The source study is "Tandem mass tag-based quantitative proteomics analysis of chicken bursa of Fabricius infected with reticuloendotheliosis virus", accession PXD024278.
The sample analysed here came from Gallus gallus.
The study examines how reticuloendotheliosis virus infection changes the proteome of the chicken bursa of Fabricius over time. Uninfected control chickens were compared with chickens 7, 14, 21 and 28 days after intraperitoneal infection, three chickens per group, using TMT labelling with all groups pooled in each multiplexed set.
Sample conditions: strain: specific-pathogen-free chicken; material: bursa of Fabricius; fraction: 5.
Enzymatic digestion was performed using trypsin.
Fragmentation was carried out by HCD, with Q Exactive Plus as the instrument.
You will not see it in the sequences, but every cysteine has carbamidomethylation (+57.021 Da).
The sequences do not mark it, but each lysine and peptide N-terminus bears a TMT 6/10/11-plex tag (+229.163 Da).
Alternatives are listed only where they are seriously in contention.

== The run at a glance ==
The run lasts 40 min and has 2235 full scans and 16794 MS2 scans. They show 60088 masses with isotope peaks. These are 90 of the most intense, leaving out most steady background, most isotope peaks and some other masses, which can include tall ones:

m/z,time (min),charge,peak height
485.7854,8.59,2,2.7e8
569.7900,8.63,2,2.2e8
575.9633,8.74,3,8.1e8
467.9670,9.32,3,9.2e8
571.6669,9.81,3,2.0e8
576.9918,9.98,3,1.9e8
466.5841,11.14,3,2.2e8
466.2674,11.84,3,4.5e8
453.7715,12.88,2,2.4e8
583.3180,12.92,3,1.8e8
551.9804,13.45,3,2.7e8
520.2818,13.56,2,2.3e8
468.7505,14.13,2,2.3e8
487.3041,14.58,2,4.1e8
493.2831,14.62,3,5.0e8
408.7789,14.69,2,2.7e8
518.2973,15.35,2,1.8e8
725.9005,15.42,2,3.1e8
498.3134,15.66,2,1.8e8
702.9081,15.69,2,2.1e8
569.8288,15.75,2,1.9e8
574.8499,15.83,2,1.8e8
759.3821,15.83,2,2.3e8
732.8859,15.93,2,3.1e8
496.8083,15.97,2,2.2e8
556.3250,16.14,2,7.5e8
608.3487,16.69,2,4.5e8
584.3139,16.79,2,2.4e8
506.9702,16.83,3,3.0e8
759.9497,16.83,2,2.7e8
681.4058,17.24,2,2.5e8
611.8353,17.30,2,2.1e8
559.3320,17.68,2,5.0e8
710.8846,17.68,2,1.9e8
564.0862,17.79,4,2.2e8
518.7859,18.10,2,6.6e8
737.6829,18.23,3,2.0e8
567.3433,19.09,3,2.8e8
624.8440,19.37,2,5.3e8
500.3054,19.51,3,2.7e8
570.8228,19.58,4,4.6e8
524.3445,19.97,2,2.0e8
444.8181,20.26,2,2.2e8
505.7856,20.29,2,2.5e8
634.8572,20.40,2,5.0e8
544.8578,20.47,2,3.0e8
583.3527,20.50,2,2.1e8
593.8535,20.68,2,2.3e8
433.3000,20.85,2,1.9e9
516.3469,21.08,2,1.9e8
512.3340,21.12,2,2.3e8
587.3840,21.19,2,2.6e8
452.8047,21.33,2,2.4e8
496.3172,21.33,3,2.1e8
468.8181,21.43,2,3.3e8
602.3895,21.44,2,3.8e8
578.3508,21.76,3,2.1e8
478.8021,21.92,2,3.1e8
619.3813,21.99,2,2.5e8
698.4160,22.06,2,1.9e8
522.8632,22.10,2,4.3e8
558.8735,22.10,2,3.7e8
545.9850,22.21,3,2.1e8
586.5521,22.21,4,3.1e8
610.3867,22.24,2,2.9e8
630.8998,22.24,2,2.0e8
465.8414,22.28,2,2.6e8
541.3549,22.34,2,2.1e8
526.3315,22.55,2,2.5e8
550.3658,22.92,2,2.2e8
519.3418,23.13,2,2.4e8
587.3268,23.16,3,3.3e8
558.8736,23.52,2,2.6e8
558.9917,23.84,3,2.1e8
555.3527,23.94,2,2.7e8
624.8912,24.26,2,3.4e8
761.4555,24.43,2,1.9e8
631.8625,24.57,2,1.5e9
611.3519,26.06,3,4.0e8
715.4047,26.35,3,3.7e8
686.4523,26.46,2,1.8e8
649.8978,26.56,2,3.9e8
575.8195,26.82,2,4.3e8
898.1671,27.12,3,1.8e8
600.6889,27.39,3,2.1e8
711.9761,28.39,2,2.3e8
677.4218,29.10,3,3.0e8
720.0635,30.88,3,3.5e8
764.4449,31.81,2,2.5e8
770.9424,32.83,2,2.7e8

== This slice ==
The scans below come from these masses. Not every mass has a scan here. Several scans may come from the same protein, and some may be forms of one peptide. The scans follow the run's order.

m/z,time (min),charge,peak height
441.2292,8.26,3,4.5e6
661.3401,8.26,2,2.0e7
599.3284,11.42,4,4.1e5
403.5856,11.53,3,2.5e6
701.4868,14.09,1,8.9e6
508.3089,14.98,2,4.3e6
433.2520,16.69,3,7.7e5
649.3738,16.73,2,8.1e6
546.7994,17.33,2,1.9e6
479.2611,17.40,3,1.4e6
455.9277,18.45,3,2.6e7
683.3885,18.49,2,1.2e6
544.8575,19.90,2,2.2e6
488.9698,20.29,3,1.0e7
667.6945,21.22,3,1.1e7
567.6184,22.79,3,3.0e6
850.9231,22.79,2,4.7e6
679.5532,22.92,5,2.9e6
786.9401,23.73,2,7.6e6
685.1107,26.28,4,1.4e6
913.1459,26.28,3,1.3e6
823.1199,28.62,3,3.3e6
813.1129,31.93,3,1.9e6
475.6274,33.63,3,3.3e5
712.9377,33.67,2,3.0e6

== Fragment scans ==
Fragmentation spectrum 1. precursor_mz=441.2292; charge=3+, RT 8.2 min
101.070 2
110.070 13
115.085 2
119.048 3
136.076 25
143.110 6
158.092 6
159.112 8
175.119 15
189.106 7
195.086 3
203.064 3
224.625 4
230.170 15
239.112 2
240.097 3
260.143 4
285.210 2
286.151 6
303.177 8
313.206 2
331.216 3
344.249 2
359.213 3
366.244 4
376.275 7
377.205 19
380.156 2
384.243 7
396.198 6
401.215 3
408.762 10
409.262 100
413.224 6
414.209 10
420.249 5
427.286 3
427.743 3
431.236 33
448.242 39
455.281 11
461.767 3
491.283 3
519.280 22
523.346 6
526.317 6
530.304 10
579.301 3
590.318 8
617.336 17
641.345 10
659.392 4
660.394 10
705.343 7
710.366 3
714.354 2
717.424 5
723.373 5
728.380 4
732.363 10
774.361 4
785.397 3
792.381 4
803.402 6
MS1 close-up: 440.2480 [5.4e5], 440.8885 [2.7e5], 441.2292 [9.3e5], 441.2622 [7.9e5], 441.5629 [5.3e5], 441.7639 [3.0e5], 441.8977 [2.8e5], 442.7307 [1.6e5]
Interpretation: M[Oxidation]AAADSVQQR
Chance of being right: 99%
Protein: Serine/arginine repetitive matrix protein 1 (SRRM1, Q5ZMJ9)
Fragment assignments:
175.12	y1
303.18	y2
431.24	y3
530.30	y4
617.34	y5
732.36	y6
803.40	y7
377.21	b1
448.24	b2
519.28	b3
590.32	b4
705.34	b5
792.38	b6
158.09	y1-NH3
286.15	y2-NH3
413.22	y3-H2O
414.21	y3-NH3
714.35	y6-H2O
384.24	b2-CH4SO
455.28	b3-CH4SO
526.32	b4-CH4SO
641.35	b5-CH4SO
728.38	b6-CH4SO
774.36	b6-H2O
420.25	a2
491.28	a3
203.06	internal DS
101.07	imm. Q
230.17	whole tag

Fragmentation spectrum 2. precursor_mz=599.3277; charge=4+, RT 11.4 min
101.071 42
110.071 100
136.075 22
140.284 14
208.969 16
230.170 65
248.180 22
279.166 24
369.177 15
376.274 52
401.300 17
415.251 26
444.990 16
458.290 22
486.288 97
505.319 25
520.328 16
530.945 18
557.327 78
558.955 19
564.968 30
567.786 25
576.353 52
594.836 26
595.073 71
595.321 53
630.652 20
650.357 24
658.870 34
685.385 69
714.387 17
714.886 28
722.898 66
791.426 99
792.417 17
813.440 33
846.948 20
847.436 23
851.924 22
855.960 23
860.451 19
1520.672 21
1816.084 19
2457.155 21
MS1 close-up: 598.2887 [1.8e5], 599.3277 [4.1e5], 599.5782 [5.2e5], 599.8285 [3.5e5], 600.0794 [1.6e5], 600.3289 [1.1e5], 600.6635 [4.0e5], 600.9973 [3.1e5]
Interpretation: GAGAAQQHQQLRDEVAEK
Chance of being right: 99%
Protein: DNA replication licensing factor MCM6 (RCJMB04_11p11, Q5ZKB2)
Fragment assignments:
376.27	y1
505.32	y2
576.35	y3
594.84	y8++
658.87	y9++
722.90	y10++
791.43	y11++
415.25	b3
486.29	b4
557.33	b5
685.39	b6
813.44	b7
530.95	b13+++
860.45	b14++
630.65	b16+++
650.36	y9-NH3++
714.39	y10-NH3++
846.95	y12-NH3++
851.92	b14-NH3++
458.29	a4
595.07	parent-NH3++++
101.07	imm. Q
110.07	imm. H
230.17	whole tag
595.32	parent-NH3++++ isotope
714.89	y10-NH3++ isotope

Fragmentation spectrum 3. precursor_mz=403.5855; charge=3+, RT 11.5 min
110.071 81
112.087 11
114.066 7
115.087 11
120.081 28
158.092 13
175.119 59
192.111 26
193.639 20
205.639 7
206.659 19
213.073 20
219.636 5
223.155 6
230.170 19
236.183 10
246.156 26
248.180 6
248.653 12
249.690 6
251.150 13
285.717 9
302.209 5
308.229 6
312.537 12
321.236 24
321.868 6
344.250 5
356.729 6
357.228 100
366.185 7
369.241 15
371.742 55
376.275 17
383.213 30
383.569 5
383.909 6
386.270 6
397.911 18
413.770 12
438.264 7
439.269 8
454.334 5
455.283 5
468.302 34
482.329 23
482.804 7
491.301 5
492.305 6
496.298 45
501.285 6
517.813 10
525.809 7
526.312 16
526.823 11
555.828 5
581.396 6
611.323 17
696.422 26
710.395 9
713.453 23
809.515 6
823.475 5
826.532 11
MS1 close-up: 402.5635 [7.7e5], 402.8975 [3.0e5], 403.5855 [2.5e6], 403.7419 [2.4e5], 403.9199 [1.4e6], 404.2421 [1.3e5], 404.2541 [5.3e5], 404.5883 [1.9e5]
Interpretation: RIVDLHAR
Chance of being right: 99%
Protein: DNA replication licensing factor MCM6 (RCJMB04_11p11, Q5ZKB2)
Fragment assignments:
175.12	y1
246.16	y2
383.21	y3
192.11	y3++
496.30	y4
248.65	y4++
611.32	y5
710.40	y6
823.48	y7
386.27	b1
193.64	b1++
713.45	b4
357.23	b4++
826.53	b5
413.77	b5++
517.81	b7++
158.09	y1-NH3
366.19	y3-NH3
482.33	b2-NH3
581.40	b3-NH3
696.42	b4-NH3
809.52	b5-NH3
397.91	parent-NH3+++
223.16	internal LH-CO
251.15	internal LH
110.07	imm. H
112.09	imm. R-NH3
230.17	whole tag

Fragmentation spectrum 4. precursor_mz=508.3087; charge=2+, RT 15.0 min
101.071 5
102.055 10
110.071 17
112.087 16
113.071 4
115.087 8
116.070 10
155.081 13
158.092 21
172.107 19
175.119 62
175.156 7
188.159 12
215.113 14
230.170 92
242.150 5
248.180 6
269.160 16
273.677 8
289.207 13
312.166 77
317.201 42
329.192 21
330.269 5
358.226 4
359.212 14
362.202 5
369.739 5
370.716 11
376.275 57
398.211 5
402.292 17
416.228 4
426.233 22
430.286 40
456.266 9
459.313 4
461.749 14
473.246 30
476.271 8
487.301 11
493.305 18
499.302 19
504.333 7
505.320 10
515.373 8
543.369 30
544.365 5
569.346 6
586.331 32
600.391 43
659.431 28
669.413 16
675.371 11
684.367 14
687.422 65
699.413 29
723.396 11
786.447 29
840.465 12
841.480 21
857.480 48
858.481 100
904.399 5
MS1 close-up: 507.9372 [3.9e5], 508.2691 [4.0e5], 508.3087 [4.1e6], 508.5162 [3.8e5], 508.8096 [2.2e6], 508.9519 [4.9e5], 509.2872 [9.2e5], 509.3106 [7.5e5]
Interpretation: SIIGSPGR
Chance of being right: 90%
Also possible: SLLGSPGR [10%]
Protein: Nuclear receptor corepressor 2 (NCOR2, A0A8V1A155)
Fragment assignments (first sequence):
175.12	y1
329.19	y3
416.23	y4
473.25	y5
586.33	y6
699.41	y7
317.20	b1
430.29	b2
543.37	b3
600.39	b4
687.42	b5
158.09	y1-NH3
215.11	y2-NH3
312.17	y3-NH3
398.21	y4-H2O
669.41	b5-H2O
289.21	a1
402.29	a2
515.37	a3
659.43	a5
499.30	parent-H2O++
155.08	internal PG
112.09	imm. R-NH3
230.17	whole tag

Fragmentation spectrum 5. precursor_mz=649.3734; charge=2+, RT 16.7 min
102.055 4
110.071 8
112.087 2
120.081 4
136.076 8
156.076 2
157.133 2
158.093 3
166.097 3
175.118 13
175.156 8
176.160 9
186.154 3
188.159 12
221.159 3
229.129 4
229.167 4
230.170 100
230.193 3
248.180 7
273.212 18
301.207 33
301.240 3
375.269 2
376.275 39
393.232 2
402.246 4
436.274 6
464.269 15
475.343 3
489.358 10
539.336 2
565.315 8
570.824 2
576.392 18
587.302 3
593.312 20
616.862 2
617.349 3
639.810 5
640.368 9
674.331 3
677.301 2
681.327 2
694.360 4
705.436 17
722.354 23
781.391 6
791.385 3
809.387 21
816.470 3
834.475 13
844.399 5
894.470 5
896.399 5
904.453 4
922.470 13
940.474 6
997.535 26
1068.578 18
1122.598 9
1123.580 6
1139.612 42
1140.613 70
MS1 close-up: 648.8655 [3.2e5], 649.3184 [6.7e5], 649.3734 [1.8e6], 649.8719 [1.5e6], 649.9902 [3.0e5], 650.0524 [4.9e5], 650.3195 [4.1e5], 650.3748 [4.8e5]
Interpretation: AYEESLK
Chance of being right: 99%
Protein: Nuclear receptor corepressor 2 (NCOR2, A0A8V1A155)
Fragment assignments:
376.28	y1
489.36	y2
576.39	y3
705.44	y4
834.48	y5
997.54	y6
301.21	b1
464.27	b2
593.31	b3
722.35	b4
809.39	b5
922.47	b6
816.47	y5-H2O
904.45	b6-H2O
273.21	a1
436.27	a2
565.32	a3
694.36	a4
781.39	a5
894.47	a6
640.37	parent-H2O++
102.06	imm. E
136.08	imm. Y
230.17	whole tag

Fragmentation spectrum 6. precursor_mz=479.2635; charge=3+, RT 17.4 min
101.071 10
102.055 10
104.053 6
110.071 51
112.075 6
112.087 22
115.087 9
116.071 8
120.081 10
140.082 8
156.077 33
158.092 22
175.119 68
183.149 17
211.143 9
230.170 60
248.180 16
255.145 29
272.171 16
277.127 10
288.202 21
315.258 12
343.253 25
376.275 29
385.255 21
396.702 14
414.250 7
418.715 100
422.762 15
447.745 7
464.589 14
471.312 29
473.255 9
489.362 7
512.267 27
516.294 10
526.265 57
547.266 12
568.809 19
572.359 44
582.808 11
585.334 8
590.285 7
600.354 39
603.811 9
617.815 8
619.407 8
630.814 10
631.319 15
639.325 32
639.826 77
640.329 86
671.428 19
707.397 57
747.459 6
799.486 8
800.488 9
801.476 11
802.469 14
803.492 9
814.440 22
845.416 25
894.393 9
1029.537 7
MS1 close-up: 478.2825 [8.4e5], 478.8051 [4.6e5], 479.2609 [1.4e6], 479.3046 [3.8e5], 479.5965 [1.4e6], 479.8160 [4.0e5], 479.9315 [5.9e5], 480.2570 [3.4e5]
Interpretation: IQETQAELPR plus a sodium ion in place of a proton (+21.982 Da), site not determined
Chance of being right: 90%
Protein: DNA replication licensing factor MCM6 (RCJMB04_11p11, Q5ZKB2)
Fragment assignments:
175.12	y1
272.17	y2
385.26	y3
418.72	y7++
547.27	y9++
343.25	b1
471.31	b2
600.35	b3
158.09	y1-NH3
255.15	y2-NH3
590.29	y5-NH3
315.26	a1
572.36	a3
473.26	parent-H2O+++
101.07	imm. Q
102.06	imm. E
112.09	imm. R-NH3
230.17	whole tag

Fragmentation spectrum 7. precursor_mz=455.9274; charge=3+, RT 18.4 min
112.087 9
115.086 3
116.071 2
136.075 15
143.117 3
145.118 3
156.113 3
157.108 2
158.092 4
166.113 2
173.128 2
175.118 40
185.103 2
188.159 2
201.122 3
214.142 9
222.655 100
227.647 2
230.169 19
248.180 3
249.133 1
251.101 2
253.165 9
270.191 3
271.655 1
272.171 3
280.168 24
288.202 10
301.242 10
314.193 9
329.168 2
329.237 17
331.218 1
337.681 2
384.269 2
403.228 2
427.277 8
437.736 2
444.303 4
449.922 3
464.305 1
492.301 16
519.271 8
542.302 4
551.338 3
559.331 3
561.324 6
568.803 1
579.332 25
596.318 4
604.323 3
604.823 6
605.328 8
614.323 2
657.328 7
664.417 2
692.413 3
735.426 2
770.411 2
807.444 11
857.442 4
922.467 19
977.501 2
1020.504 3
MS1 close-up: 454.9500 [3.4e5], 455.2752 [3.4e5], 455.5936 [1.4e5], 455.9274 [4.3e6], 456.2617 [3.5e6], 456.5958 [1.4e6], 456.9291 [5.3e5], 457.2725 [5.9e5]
Interpretation: VYSLDDIRR
Chance of being right: 99%
Protein: DNA replication licensing factor MCM6 (RCJMB04_11p11, Q5ZKB2)
Fragment assignments:
175.12	y1
331.22	y2
166.11	y2++
444.30	y3
222.66	y3++
559.33	y4
280.17	y4++
337.68	y5++
437.74	y7++
519.27	y8++
329.24	b1
492.30	b2
579.33	b3
692.41	b4
807.44	b5
922.47	b6
157.11	y1-H2O
158.09	y1-NH3
314.19	y2-NH3
427.28	y3-NH3
214.14	y3-NH3++
542.30	y4-NH3
271.66	y4-NH3++
657.33	y5-NH3
329.17	y5-NH3++
770.41	y6-NH3
857.44	y7-NH3
1020.50	y8-NH3
561.32	b3-H2O
301.24	a1
464.31	a2
551.34	a3
664.42	a4
449.92	parent-H2O+++
173.13	internal SL-CO
201.12	internal SL
251.10	internal YS
270.19	internal IR
112.09	imm. R-NH3
136.08	imm. Y
230.17	whole tag

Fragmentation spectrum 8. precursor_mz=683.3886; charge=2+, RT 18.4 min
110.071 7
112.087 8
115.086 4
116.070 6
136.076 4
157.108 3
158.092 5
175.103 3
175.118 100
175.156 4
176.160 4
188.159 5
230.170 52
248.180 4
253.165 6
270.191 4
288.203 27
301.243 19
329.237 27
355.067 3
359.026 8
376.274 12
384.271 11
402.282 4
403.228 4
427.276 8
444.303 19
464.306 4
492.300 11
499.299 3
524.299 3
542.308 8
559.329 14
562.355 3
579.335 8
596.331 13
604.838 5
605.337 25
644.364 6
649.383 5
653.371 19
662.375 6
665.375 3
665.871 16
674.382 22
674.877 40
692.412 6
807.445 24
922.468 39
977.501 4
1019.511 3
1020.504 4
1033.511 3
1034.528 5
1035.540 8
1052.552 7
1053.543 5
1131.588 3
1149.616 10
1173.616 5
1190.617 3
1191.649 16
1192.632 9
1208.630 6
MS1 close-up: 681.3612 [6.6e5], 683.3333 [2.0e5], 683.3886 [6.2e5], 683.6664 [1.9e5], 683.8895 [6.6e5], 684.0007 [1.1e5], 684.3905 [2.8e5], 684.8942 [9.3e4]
The same neutral mass as scan 7, in a different charge state and at about the same time. Recurring here: that scan's b2, b3, b4, b5, b6, y1, y3 and y4.
Interpretation: VYSLDDIRR
Chance of being right: 99%
Protein: DNA replication licensing factor MCM6 (RCJMB04_11p11, Q5ZKB2)
Fragment assignments:
175.12	y1
444.30	y3
559.33	y4
329.24	b1
492.30	b2
579.34	b3
692.41	b4
807.45	b5
922.47	b6
1191.65	b8
596.33	b8++
157.11	y1-H2O
158.09	y1-NH3
427.28	y3-NH3
542.31	y4-NH3
1020.50	y8-NH3
301.24	a1
464.31	a2
674.38	parent-H2O++
674.88	parent-NH3++
270.19	internal IR
112.09	imm. R-NH3
136.08	imm. Y
230.17	whole tag

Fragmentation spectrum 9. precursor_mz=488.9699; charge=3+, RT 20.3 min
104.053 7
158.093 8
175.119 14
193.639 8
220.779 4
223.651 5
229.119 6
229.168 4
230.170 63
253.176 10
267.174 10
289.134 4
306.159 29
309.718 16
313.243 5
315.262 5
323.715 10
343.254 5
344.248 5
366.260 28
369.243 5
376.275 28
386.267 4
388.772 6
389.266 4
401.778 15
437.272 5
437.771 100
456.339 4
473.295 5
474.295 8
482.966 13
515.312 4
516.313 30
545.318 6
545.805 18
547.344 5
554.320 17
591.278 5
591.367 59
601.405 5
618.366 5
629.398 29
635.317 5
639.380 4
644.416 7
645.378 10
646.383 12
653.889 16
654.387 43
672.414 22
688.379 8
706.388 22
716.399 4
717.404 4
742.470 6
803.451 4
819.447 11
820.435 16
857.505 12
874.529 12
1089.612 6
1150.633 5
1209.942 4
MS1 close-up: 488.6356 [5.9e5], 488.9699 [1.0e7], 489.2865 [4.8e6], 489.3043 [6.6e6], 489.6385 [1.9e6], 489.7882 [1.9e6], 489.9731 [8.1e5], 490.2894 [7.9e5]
Interpretation: RFLLDTNK
Chance of being right: 99%
Protein: DNA replication licensing factor MCM6 (RCJMB04_11p11, Q5ZKB2)
Fragment assignments:
376.28	y1
591.37	y3
706.39	y4
386.27	b1
193.64	b1++
267.17	b2++
323.72	b3++
874.53	b5
437.77	b5++
1089.61	b7
545.32	b7++
473.30	y2-NH3
688.38	y4-H2O
516.31	b2-NH3
629.40	b3-NH3
742.47	b4-NH3
857.51	b5-NH3
482.97	parent-H2O+++
229.12	internal LD
230.17	whole tag

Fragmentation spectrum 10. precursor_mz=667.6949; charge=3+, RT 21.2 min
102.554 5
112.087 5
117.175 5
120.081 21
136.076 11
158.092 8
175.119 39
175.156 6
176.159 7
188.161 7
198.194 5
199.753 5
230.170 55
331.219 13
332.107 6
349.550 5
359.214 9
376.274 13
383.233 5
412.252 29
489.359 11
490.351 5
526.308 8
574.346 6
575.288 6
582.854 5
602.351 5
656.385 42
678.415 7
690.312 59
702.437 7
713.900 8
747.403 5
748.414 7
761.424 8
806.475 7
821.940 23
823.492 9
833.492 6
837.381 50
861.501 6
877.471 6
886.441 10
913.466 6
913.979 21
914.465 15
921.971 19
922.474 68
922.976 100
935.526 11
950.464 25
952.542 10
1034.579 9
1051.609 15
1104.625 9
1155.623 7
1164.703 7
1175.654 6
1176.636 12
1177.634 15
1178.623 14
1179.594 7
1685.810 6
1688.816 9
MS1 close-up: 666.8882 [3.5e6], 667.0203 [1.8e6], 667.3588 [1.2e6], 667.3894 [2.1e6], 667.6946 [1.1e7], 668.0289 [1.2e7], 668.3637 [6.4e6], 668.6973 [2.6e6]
Interpretation: ESEDFIVEQYKR
Chance of being right: 99%
Protein: DNA replication licensing factor MCM6 (RCJMB04_11p11, Q5ZKB2)
Fragment assignments:
175.12	y1
823.49	y4
412.25	y4++
952.54	y5
1051.61	y6
526.31	y6++
1164.70	y7
582.85	y7++
656.39	y8++
713.90	y9++
821.94	y11++
359.21	b1
575.29	b3
690.31	b4
837.38	b5
950.46	b6
913.98	b11++
158.09	y1-NH3
678.42	y3-NH3
806.48	y4-NH3
935.53	y5-NH3
1034.58	y6-NH3
574.35	y7-NH3++
331.22	a1
922.47	a6
332.11	internal SED
112.09	imm. R-NH3
120.08	imm. F
136.08	imm. Y
230.17	whole tag

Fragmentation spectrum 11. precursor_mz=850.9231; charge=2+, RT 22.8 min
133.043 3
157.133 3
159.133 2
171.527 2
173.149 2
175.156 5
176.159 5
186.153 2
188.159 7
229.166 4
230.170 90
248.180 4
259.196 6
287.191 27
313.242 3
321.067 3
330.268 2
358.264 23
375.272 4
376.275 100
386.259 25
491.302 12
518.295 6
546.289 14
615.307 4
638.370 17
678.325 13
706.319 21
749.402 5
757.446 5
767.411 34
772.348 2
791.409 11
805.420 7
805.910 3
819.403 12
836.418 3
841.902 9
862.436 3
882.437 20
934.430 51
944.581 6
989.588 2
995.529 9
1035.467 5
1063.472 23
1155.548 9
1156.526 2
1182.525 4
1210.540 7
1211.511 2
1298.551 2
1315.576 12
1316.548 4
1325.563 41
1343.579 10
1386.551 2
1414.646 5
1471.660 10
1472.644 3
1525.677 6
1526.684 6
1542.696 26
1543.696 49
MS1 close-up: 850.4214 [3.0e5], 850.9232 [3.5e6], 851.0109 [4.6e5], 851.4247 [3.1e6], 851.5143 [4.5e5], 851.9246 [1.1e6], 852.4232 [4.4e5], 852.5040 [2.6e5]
Interpretation: GVCCIDEFDK
Chance of being right: 99%
Protein: DNA replication licensing factor MCM6 (RCJMB04_11p11, Q5ZKB2)
Fragment assignments:
376.28	y1
491.30	y2
638.37	y3
767.41	y4
882.44	y5
995.53	y6
1155.55	y7
1315.58	y8
1414.65	y9
287.19	b1
386.26	b2
546.29	b3
706.32	b4
819.40	b5
934.43	b6
1063.47	b7
1210.54	b8
1325.56	b9
749.40	y4-H2O
1298.55	y8-NH3
259.20	a1
358.26	a2
518.30	a3
678.33	a4
791.41	a5
321.07	internal CC
133.04	imm. C(cam)
230.17	whole tag

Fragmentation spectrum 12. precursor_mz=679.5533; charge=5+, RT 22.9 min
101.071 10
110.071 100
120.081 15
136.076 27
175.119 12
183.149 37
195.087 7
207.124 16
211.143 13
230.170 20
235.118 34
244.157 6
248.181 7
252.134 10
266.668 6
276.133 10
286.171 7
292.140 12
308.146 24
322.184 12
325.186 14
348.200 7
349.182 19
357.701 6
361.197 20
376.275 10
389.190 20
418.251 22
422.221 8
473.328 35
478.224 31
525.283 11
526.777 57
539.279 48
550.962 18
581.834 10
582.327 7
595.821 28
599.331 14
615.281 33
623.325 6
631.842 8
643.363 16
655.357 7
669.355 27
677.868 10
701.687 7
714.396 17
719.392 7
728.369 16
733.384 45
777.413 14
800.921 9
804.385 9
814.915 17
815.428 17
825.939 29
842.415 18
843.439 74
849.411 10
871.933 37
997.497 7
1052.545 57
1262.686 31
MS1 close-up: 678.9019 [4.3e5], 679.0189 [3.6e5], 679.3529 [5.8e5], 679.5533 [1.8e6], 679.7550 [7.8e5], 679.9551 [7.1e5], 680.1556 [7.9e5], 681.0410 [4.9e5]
Interpretation: TSPQAEPHLFQYNPPGHPIPLNLHESSR as its M+1 isotope
Chance of being right: 99%
Protein: Nuclear receptor corepressor 2 (NCOR2, A0A8V1A155)
Fragment assignments:
175.12	y1
349.18	y3
478.22	y4
615.28	y5
308.15	y5++
728.37	y6
842.42	y7
1052.55	y9
526.78	y9++
1262.69	y11
631.84	y11++
777.41	y14++
825.94	y15++
550.96	y15+++
418.25	b2
643.36	b4
714.40	b5
843.44	b6
539.28	b8++
595.82	b9++
669.36	b10++
733.38	b11++
814.92	b12++
871.93	b13++
997.50	b16++
623.33	y11-NH3++
183.15	internal PI-CO
195.09	internal GH
207.12	internal PH-CO
211.14	internal PI
235.12	internal PH
252.13	internal PPG
276.13	internal FQ
292.14	internal PGH
325.19	internal PLN
348.20	internal PHL
389.19	internal PPGH
599.33	internal PPGHPI
101.07	imm. Q
110.07	imm. H
120.08	imm. F
136.08	imm. Y
230.17	whole tag

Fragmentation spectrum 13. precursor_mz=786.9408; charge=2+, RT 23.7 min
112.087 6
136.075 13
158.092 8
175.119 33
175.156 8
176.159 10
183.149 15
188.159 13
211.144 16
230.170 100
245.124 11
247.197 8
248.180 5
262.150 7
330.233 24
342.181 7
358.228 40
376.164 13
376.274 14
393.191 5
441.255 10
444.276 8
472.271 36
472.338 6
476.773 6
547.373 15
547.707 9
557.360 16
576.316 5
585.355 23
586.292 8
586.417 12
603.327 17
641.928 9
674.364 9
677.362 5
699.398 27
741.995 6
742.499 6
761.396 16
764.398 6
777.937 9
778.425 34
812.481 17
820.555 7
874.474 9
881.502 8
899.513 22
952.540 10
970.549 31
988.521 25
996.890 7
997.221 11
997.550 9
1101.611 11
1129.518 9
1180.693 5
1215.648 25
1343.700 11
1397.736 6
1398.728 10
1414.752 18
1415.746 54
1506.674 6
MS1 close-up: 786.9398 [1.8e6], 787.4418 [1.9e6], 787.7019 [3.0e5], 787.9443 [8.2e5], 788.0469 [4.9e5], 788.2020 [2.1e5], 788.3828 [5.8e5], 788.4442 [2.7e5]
Interpretation: QNINLSAPIMSR
Chance of being right: 99%
Protein: DNA replication licensing factor MCM6 (RCJMB04_11p11, Q5ZKB2)
Fragment assignments:
175.12	y1
262.15	y2
393.19	y3
603.33	y5
674.36	y6
761.40	y7
874.47	y8
988.52	y9
1101.61	y10
1215.65	y11
358.23	b1
472.27	b2
585.36	b3
699.40	b4
812.48	b5
899.51	b6
970.55	b7
1180.69	b9
158.09	y1-NH3
245.12	y2-NH3
376.16	y3-NH3
881.50	b6-H2O
952.54	b7-H2O
330.23	a1
444.28	a2
557.36	a3
777.94	parent-H2O++
778.43	parent-NH3++
183.15	internal PI-CO
211.14	internal PI
342.18	internal PIM
112.09	imm. R-NH3
230.17	whole tag

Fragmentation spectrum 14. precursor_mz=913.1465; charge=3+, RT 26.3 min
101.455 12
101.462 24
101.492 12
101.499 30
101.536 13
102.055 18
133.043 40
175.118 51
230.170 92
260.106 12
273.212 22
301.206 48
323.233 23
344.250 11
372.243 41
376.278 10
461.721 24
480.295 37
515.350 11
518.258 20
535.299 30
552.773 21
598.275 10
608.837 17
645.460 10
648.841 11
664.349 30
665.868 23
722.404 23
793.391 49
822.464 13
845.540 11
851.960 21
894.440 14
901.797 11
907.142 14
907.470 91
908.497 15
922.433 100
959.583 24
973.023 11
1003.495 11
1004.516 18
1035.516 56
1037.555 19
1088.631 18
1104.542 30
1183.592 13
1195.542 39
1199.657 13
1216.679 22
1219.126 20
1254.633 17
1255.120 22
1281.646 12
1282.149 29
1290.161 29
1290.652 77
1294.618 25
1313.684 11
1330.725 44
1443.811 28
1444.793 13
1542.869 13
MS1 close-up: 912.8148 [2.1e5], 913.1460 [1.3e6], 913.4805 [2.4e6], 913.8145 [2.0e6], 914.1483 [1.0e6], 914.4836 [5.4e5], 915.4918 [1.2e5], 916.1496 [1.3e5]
Interpretation: AAYEEELCVLNQENAELKR
Chance of being right: 99%
Protein: N-myc and STAT interactor (A0A8V0XYT6)
Fragment assignments:
175.12	y1
645.46	y3
323.23	y3++
845.54	y5
959.58	y6
480.30	y6++
1088.63	y7
1216.68	y8
608.84	y8++
1330.73	y9
665.87	y9++
1443.81	y10
722.40	y10++
1542.87	y11
851.96	y12++
908.50	y13++
973.02	y14++
1183.59	y17++
1219.13	y18++
301.21	b1
372.24	b2
535.30	b3
664.35	b4
793.39	b5
922.43	b6
1035.52	b7
1195.54	b8
1294.62	b9
1282.15	b18++
515.35	y2-NH3
1199.66	y8-NH3
1313.68	y9-NH3
273.21	a1
344.25	a2
894.44	a6
907.14	parent-H2O+++
907.47	parent-NH3+++
260.11	internal CV
102.06	imm. E
133.04	imm. C(cam)
230.17	whole tag

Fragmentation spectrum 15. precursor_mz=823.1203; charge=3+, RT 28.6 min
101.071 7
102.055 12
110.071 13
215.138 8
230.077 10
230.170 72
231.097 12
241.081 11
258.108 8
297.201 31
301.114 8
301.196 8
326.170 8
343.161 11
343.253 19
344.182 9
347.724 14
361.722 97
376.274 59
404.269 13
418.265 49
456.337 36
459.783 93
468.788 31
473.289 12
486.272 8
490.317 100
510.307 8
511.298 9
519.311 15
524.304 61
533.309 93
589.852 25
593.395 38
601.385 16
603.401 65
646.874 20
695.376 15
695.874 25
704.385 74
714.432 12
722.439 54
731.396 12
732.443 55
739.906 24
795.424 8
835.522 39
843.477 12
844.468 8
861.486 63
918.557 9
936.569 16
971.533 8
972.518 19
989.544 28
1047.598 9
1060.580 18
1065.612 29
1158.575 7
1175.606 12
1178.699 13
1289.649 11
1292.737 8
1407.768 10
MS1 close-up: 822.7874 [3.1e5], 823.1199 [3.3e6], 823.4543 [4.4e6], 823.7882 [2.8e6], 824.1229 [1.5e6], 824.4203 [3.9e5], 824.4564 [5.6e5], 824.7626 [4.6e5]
Interpretation: ILHELTELNDAQEELNK
Chance of being right: 99%
Protein: N-myc and STAT interactor (A0A8V0XYT6)
Fragment assignments:
376.27	y1
490.32	y2
603.40	y3
732.44	y4
861.49	y5
989.54	y6
1060.58	y7
1175.61	y8
1289.65	y9
343.25	b1
456.34	b2
593.40	b3
297.20	b3++
722.44	b4
361.72	b4++
835.52	b5
418.27	b5++
936.57	b6
468.79	b6++
1065.61	b7
533.31	b7++
1178.70	b8
589.85	b8++
1292.74	b9
646.87	b9++
1407.77	b10
704.39	b10++
739.91	b11++
473.29	y2-NH3
714.43	y4-H2O
843.48	y5-H2O
971.53	y6-H2O
972.52	y6-NH3
486.27	y6-H2O++
1158.58	y8-NH3
918.56	b6-H2O
459.78	b6-H2O++
1047.60	b7-H2O
524.30	b7-H2O++
695.38	b10-H2O++
695.87	b10-NH3++
731.40	b11-NH3++
795.42	b12-NH3++
215.14	internal LT
230.08	internal ND
231.10	internal TE
258.11	internal QE
301.11	internal NDA
326.17	internal ELT-H2O
343.16	internal LND
344.18	internal ELT
101.07	imm. Q
102.06	imm. E
110.07	imm. H
230.17	whole tag

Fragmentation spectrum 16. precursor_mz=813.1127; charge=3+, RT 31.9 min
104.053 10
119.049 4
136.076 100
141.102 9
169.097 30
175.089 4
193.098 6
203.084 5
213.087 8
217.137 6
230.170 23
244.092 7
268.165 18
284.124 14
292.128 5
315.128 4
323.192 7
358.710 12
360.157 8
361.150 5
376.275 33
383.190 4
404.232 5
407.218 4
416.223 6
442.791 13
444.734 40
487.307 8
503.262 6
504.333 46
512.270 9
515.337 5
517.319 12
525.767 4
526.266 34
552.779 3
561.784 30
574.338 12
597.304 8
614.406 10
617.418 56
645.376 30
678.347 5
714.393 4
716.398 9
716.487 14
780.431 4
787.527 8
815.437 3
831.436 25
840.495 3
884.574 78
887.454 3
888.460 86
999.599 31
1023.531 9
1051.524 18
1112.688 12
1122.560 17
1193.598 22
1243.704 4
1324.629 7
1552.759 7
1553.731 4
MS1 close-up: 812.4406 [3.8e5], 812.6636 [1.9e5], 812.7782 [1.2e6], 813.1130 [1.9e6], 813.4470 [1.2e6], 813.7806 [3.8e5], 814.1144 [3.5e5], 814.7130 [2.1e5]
Interpretation: SSIGAADGYAAMLDPAVLQK as its M+1 isotope
Chance of being right: 99%
Protein: Nuclear receptor corepressor 2 (NCOR2, A0A8V1A155)
Fragment assignments:
376.28	y1
504.33	y2
617.42	y3
716.49	y4
787.53	y5
884.57	y6
442.79	y6++
999.60	y7
1112.69	y8
404.23	b2
517.32	b3
574.34	b4
645.38	b5
831.44	b7
888.46	b8
1051.52	b9
1122.56	b10
1193.60	b11
1324.63	b12
1552.76	b14
487.31	y2-NH3
1023.53	a9
141.10	internal PA-CO
169.10	internal PA
175.09	internal AM-CO
203.08	internal AM
213.09	internal DP
244.09	internal ADG
268.17	internal PAV
284.12	internal DPA
292.13	internal GYA
315.13	internal GAAD
360.16	internal MLD
383.19	internal DPAV
104.05	imm. M
136.08	imm. Y
230.17	whole tag

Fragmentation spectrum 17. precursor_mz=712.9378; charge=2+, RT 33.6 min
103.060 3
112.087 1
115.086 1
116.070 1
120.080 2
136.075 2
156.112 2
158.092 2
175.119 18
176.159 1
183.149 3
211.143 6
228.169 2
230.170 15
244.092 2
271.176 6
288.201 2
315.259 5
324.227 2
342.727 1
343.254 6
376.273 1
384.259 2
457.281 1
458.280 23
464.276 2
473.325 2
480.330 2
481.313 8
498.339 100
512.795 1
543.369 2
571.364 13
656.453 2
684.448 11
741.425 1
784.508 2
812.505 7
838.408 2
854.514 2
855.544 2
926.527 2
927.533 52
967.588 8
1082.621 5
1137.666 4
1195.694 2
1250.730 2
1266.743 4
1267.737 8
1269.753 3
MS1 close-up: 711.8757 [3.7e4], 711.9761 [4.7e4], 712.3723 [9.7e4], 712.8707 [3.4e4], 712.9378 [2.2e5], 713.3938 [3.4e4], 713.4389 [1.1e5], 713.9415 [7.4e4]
Interpretation: LDLLQDPLLR
Chance of being right: 99%
Protein: Nuclear receptor corepressor 2 (NCOR2, A0A8V1A155)
Fragment assignments:
175.12	y1
288.20	y2
498.34	y4
741.43	y6
854.51	y7
967.59	y8
1082.62	y9
343.25	b1
458.28	b2
571.36	b3
684.45	b4
812.51	b5
927.53	b6
1137.67	b8
158.09	y1-NH3
271.18	y2-NH3
384.26	y3-NH3
480.33	y4-H2O
481.31	y4-NH3
315.26	a1
543.37	a3
656.45	a4
784.51	a5
183.15	internal PL-CO
211.14	internal PL
244.09	internal QD
324.23	internal PLL
112.09	imm. R-NH3
230.17	whole tag

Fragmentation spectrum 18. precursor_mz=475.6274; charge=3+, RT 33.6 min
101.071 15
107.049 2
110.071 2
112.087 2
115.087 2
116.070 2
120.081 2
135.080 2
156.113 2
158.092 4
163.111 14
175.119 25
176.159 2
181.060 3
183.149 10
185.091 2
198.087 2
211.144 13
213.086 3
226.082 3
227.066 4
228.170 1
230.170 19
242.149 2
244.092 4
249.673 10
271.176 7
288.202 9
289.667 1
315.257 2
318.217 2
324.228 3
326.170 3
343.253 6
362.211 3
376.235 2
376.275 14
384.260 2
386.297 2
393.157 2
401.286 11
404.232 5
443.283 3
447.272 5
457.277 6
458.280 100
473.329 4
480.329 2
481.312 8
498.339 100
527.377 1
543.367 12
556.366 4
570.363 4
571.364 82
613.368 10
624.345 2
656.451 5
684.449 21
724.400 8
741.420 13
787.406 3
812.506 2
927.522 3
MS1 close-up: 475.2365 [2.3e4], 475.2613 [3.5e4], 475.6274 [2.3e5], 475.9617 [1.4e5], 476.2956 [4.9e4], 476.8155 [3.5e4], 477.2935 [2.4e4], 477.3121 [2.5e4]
The same neutral mass as scan 17, at another charge and at about the same time. Recurring here: scan 17's b2, b3, b4, b5, y1, y2, y4 and y6.
Interpretation: LDLLQDPLLR
Chance of being right: 99%
Protein: Nuclear receptor corepressor 2 (NCOR2, A0A8V1A155)
Fragment assignments:
175.12	y1
288.20	y2
401.29	y3
498.34	y4
249.67	y4++
613.37	y5
741.42	y6
343.25	b1
458.28	b2
571.36	b3
684.45	b4
812.51	b5
158.09	y1-NH3
271.18	y2-NH3
384.26	y3-NH3
480.33	y4-H2O
481.31	y4-NH3
724.40	y6-NH3
362.21	y6-H2O++
315.26	a1
543.37	a3
656.45	a4
183.15	internal PL-CO
185.09	internal DP-CO
211.14	internal PL
213.09	internal DP
242.15	internal LQ
244.09	internal QD
324.23	internal PLL
326.17	internal DPL
101.07	imm. Q
112.09	imm. R-NH3
230.17	whole tag

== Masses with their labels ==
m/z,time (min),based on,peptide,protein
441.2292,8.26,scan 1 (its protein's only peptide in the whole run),M[Oxidation]AAADSVQQR,SRRM1 (rests on one peptide)
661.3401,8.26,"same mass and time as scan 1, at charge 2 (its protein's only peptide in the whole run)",M[Oxidation]AAADSVQQR,SRRM1 (rests on one peptide)
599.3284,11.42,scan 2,GAGAAQQHQQLRDEVAEK,DNA replication licensing factor MCM6 (Q5ZKB2)
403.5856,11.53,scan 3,RIVDLHAR,DNA replication licensing factor MCM6 (Q5ZKB2)
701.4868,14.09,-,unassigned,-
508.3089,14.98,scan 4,SIIGSPGR,NCOR2
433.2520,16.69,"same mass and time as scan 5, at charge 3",AYEESLK,NCOR2
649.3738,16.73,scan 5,AYEESLK,NCOR2
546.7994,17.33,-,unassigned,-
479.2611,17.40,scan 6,"IQETQAELPR plus a sodium ion in place of a proton (+21.982 Da), site not determined",DNA replication licensing factor MCM6 (Q5ZKB2)
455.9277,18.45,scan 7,VYSLDDIRR,DNA replication licensing factor MCM6 (Q5ZKB2)
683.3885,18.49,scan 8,VYSLDDIRR,DNA replication licensing factor MCM6 (Q5ZKB2)
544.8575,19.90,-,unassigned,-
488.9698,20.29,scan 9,RFLLDTNK,DNA replication licensing factor MCM6 (Q5ZKB2)
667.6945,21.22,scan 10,ESEDFIVEQYKR,DNA replication licensing factor MCM6 (Q5ZKB2)
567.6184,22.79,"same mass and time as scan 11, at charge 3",GVCCIDEFDK,DNA replication licensing factor MCM6 (Q5ZKB2)
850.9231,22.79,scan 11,GVCCIDEFDK,DNA replication licensing factor MCM6 (Q5ZKB2)
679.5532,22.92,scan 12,TSPQAEPHLFQYNPPGHPIPLNLHESSR as its M+1 isotope,NCOR2
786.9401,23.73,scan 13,QNINLSAPIMSR,DNA replication licensing factor MCM6 (Q5ZKB2)
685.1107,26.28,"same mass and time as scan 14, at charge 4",AAYEEELCVLNQENAELKR,N-myc and STAT interactor (A0A8V0XYT6)
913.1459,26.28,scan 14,AAYEEELCVLNQENAELKR,N-myc and STAT interactor (A0A8V0XYT6)
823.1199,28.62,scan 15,ILHELTELNDAQEELNK,N-myc and STAT interactor (A0A8V0XYT6)
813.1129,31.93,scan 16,SSIGAADGYAAMLDPAVLQK as its M+1 isotope,NCOR2
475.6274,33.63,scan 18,LDLLQDPLLR,NCOR2
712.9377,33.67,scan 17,LDLLQDPLLR,NCOR2

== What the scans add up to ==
- Scans 2, 3, 6, 7, 8, 9, 10, 11 and 13: 8 peptides of DNA replication licensing factor MCM6 (RCJMB04_11p11, Q5ZKB2). These scans cover residues 9-26, 191-198, 209-218, 456-465, 519-530, 552-559, 567-575 and 590-601 of its 916 residues.
- Scans 4, 5, 12, 16, 17 and 18: 5 peptides of Nuclear receptor corepressor 2 (NCOR2, A0A8V1A155). These scans cover residues 111-120, 1055-1082, 1466-1473, 1493-1499 and 1896-1915 of its 2490 residues.
- Scans 14 and 15: 2 peptides of N-myc and STAT interactor (A0A8V0XYT6). These scans cover residues 68-84 and 91-109 of its 402 residues.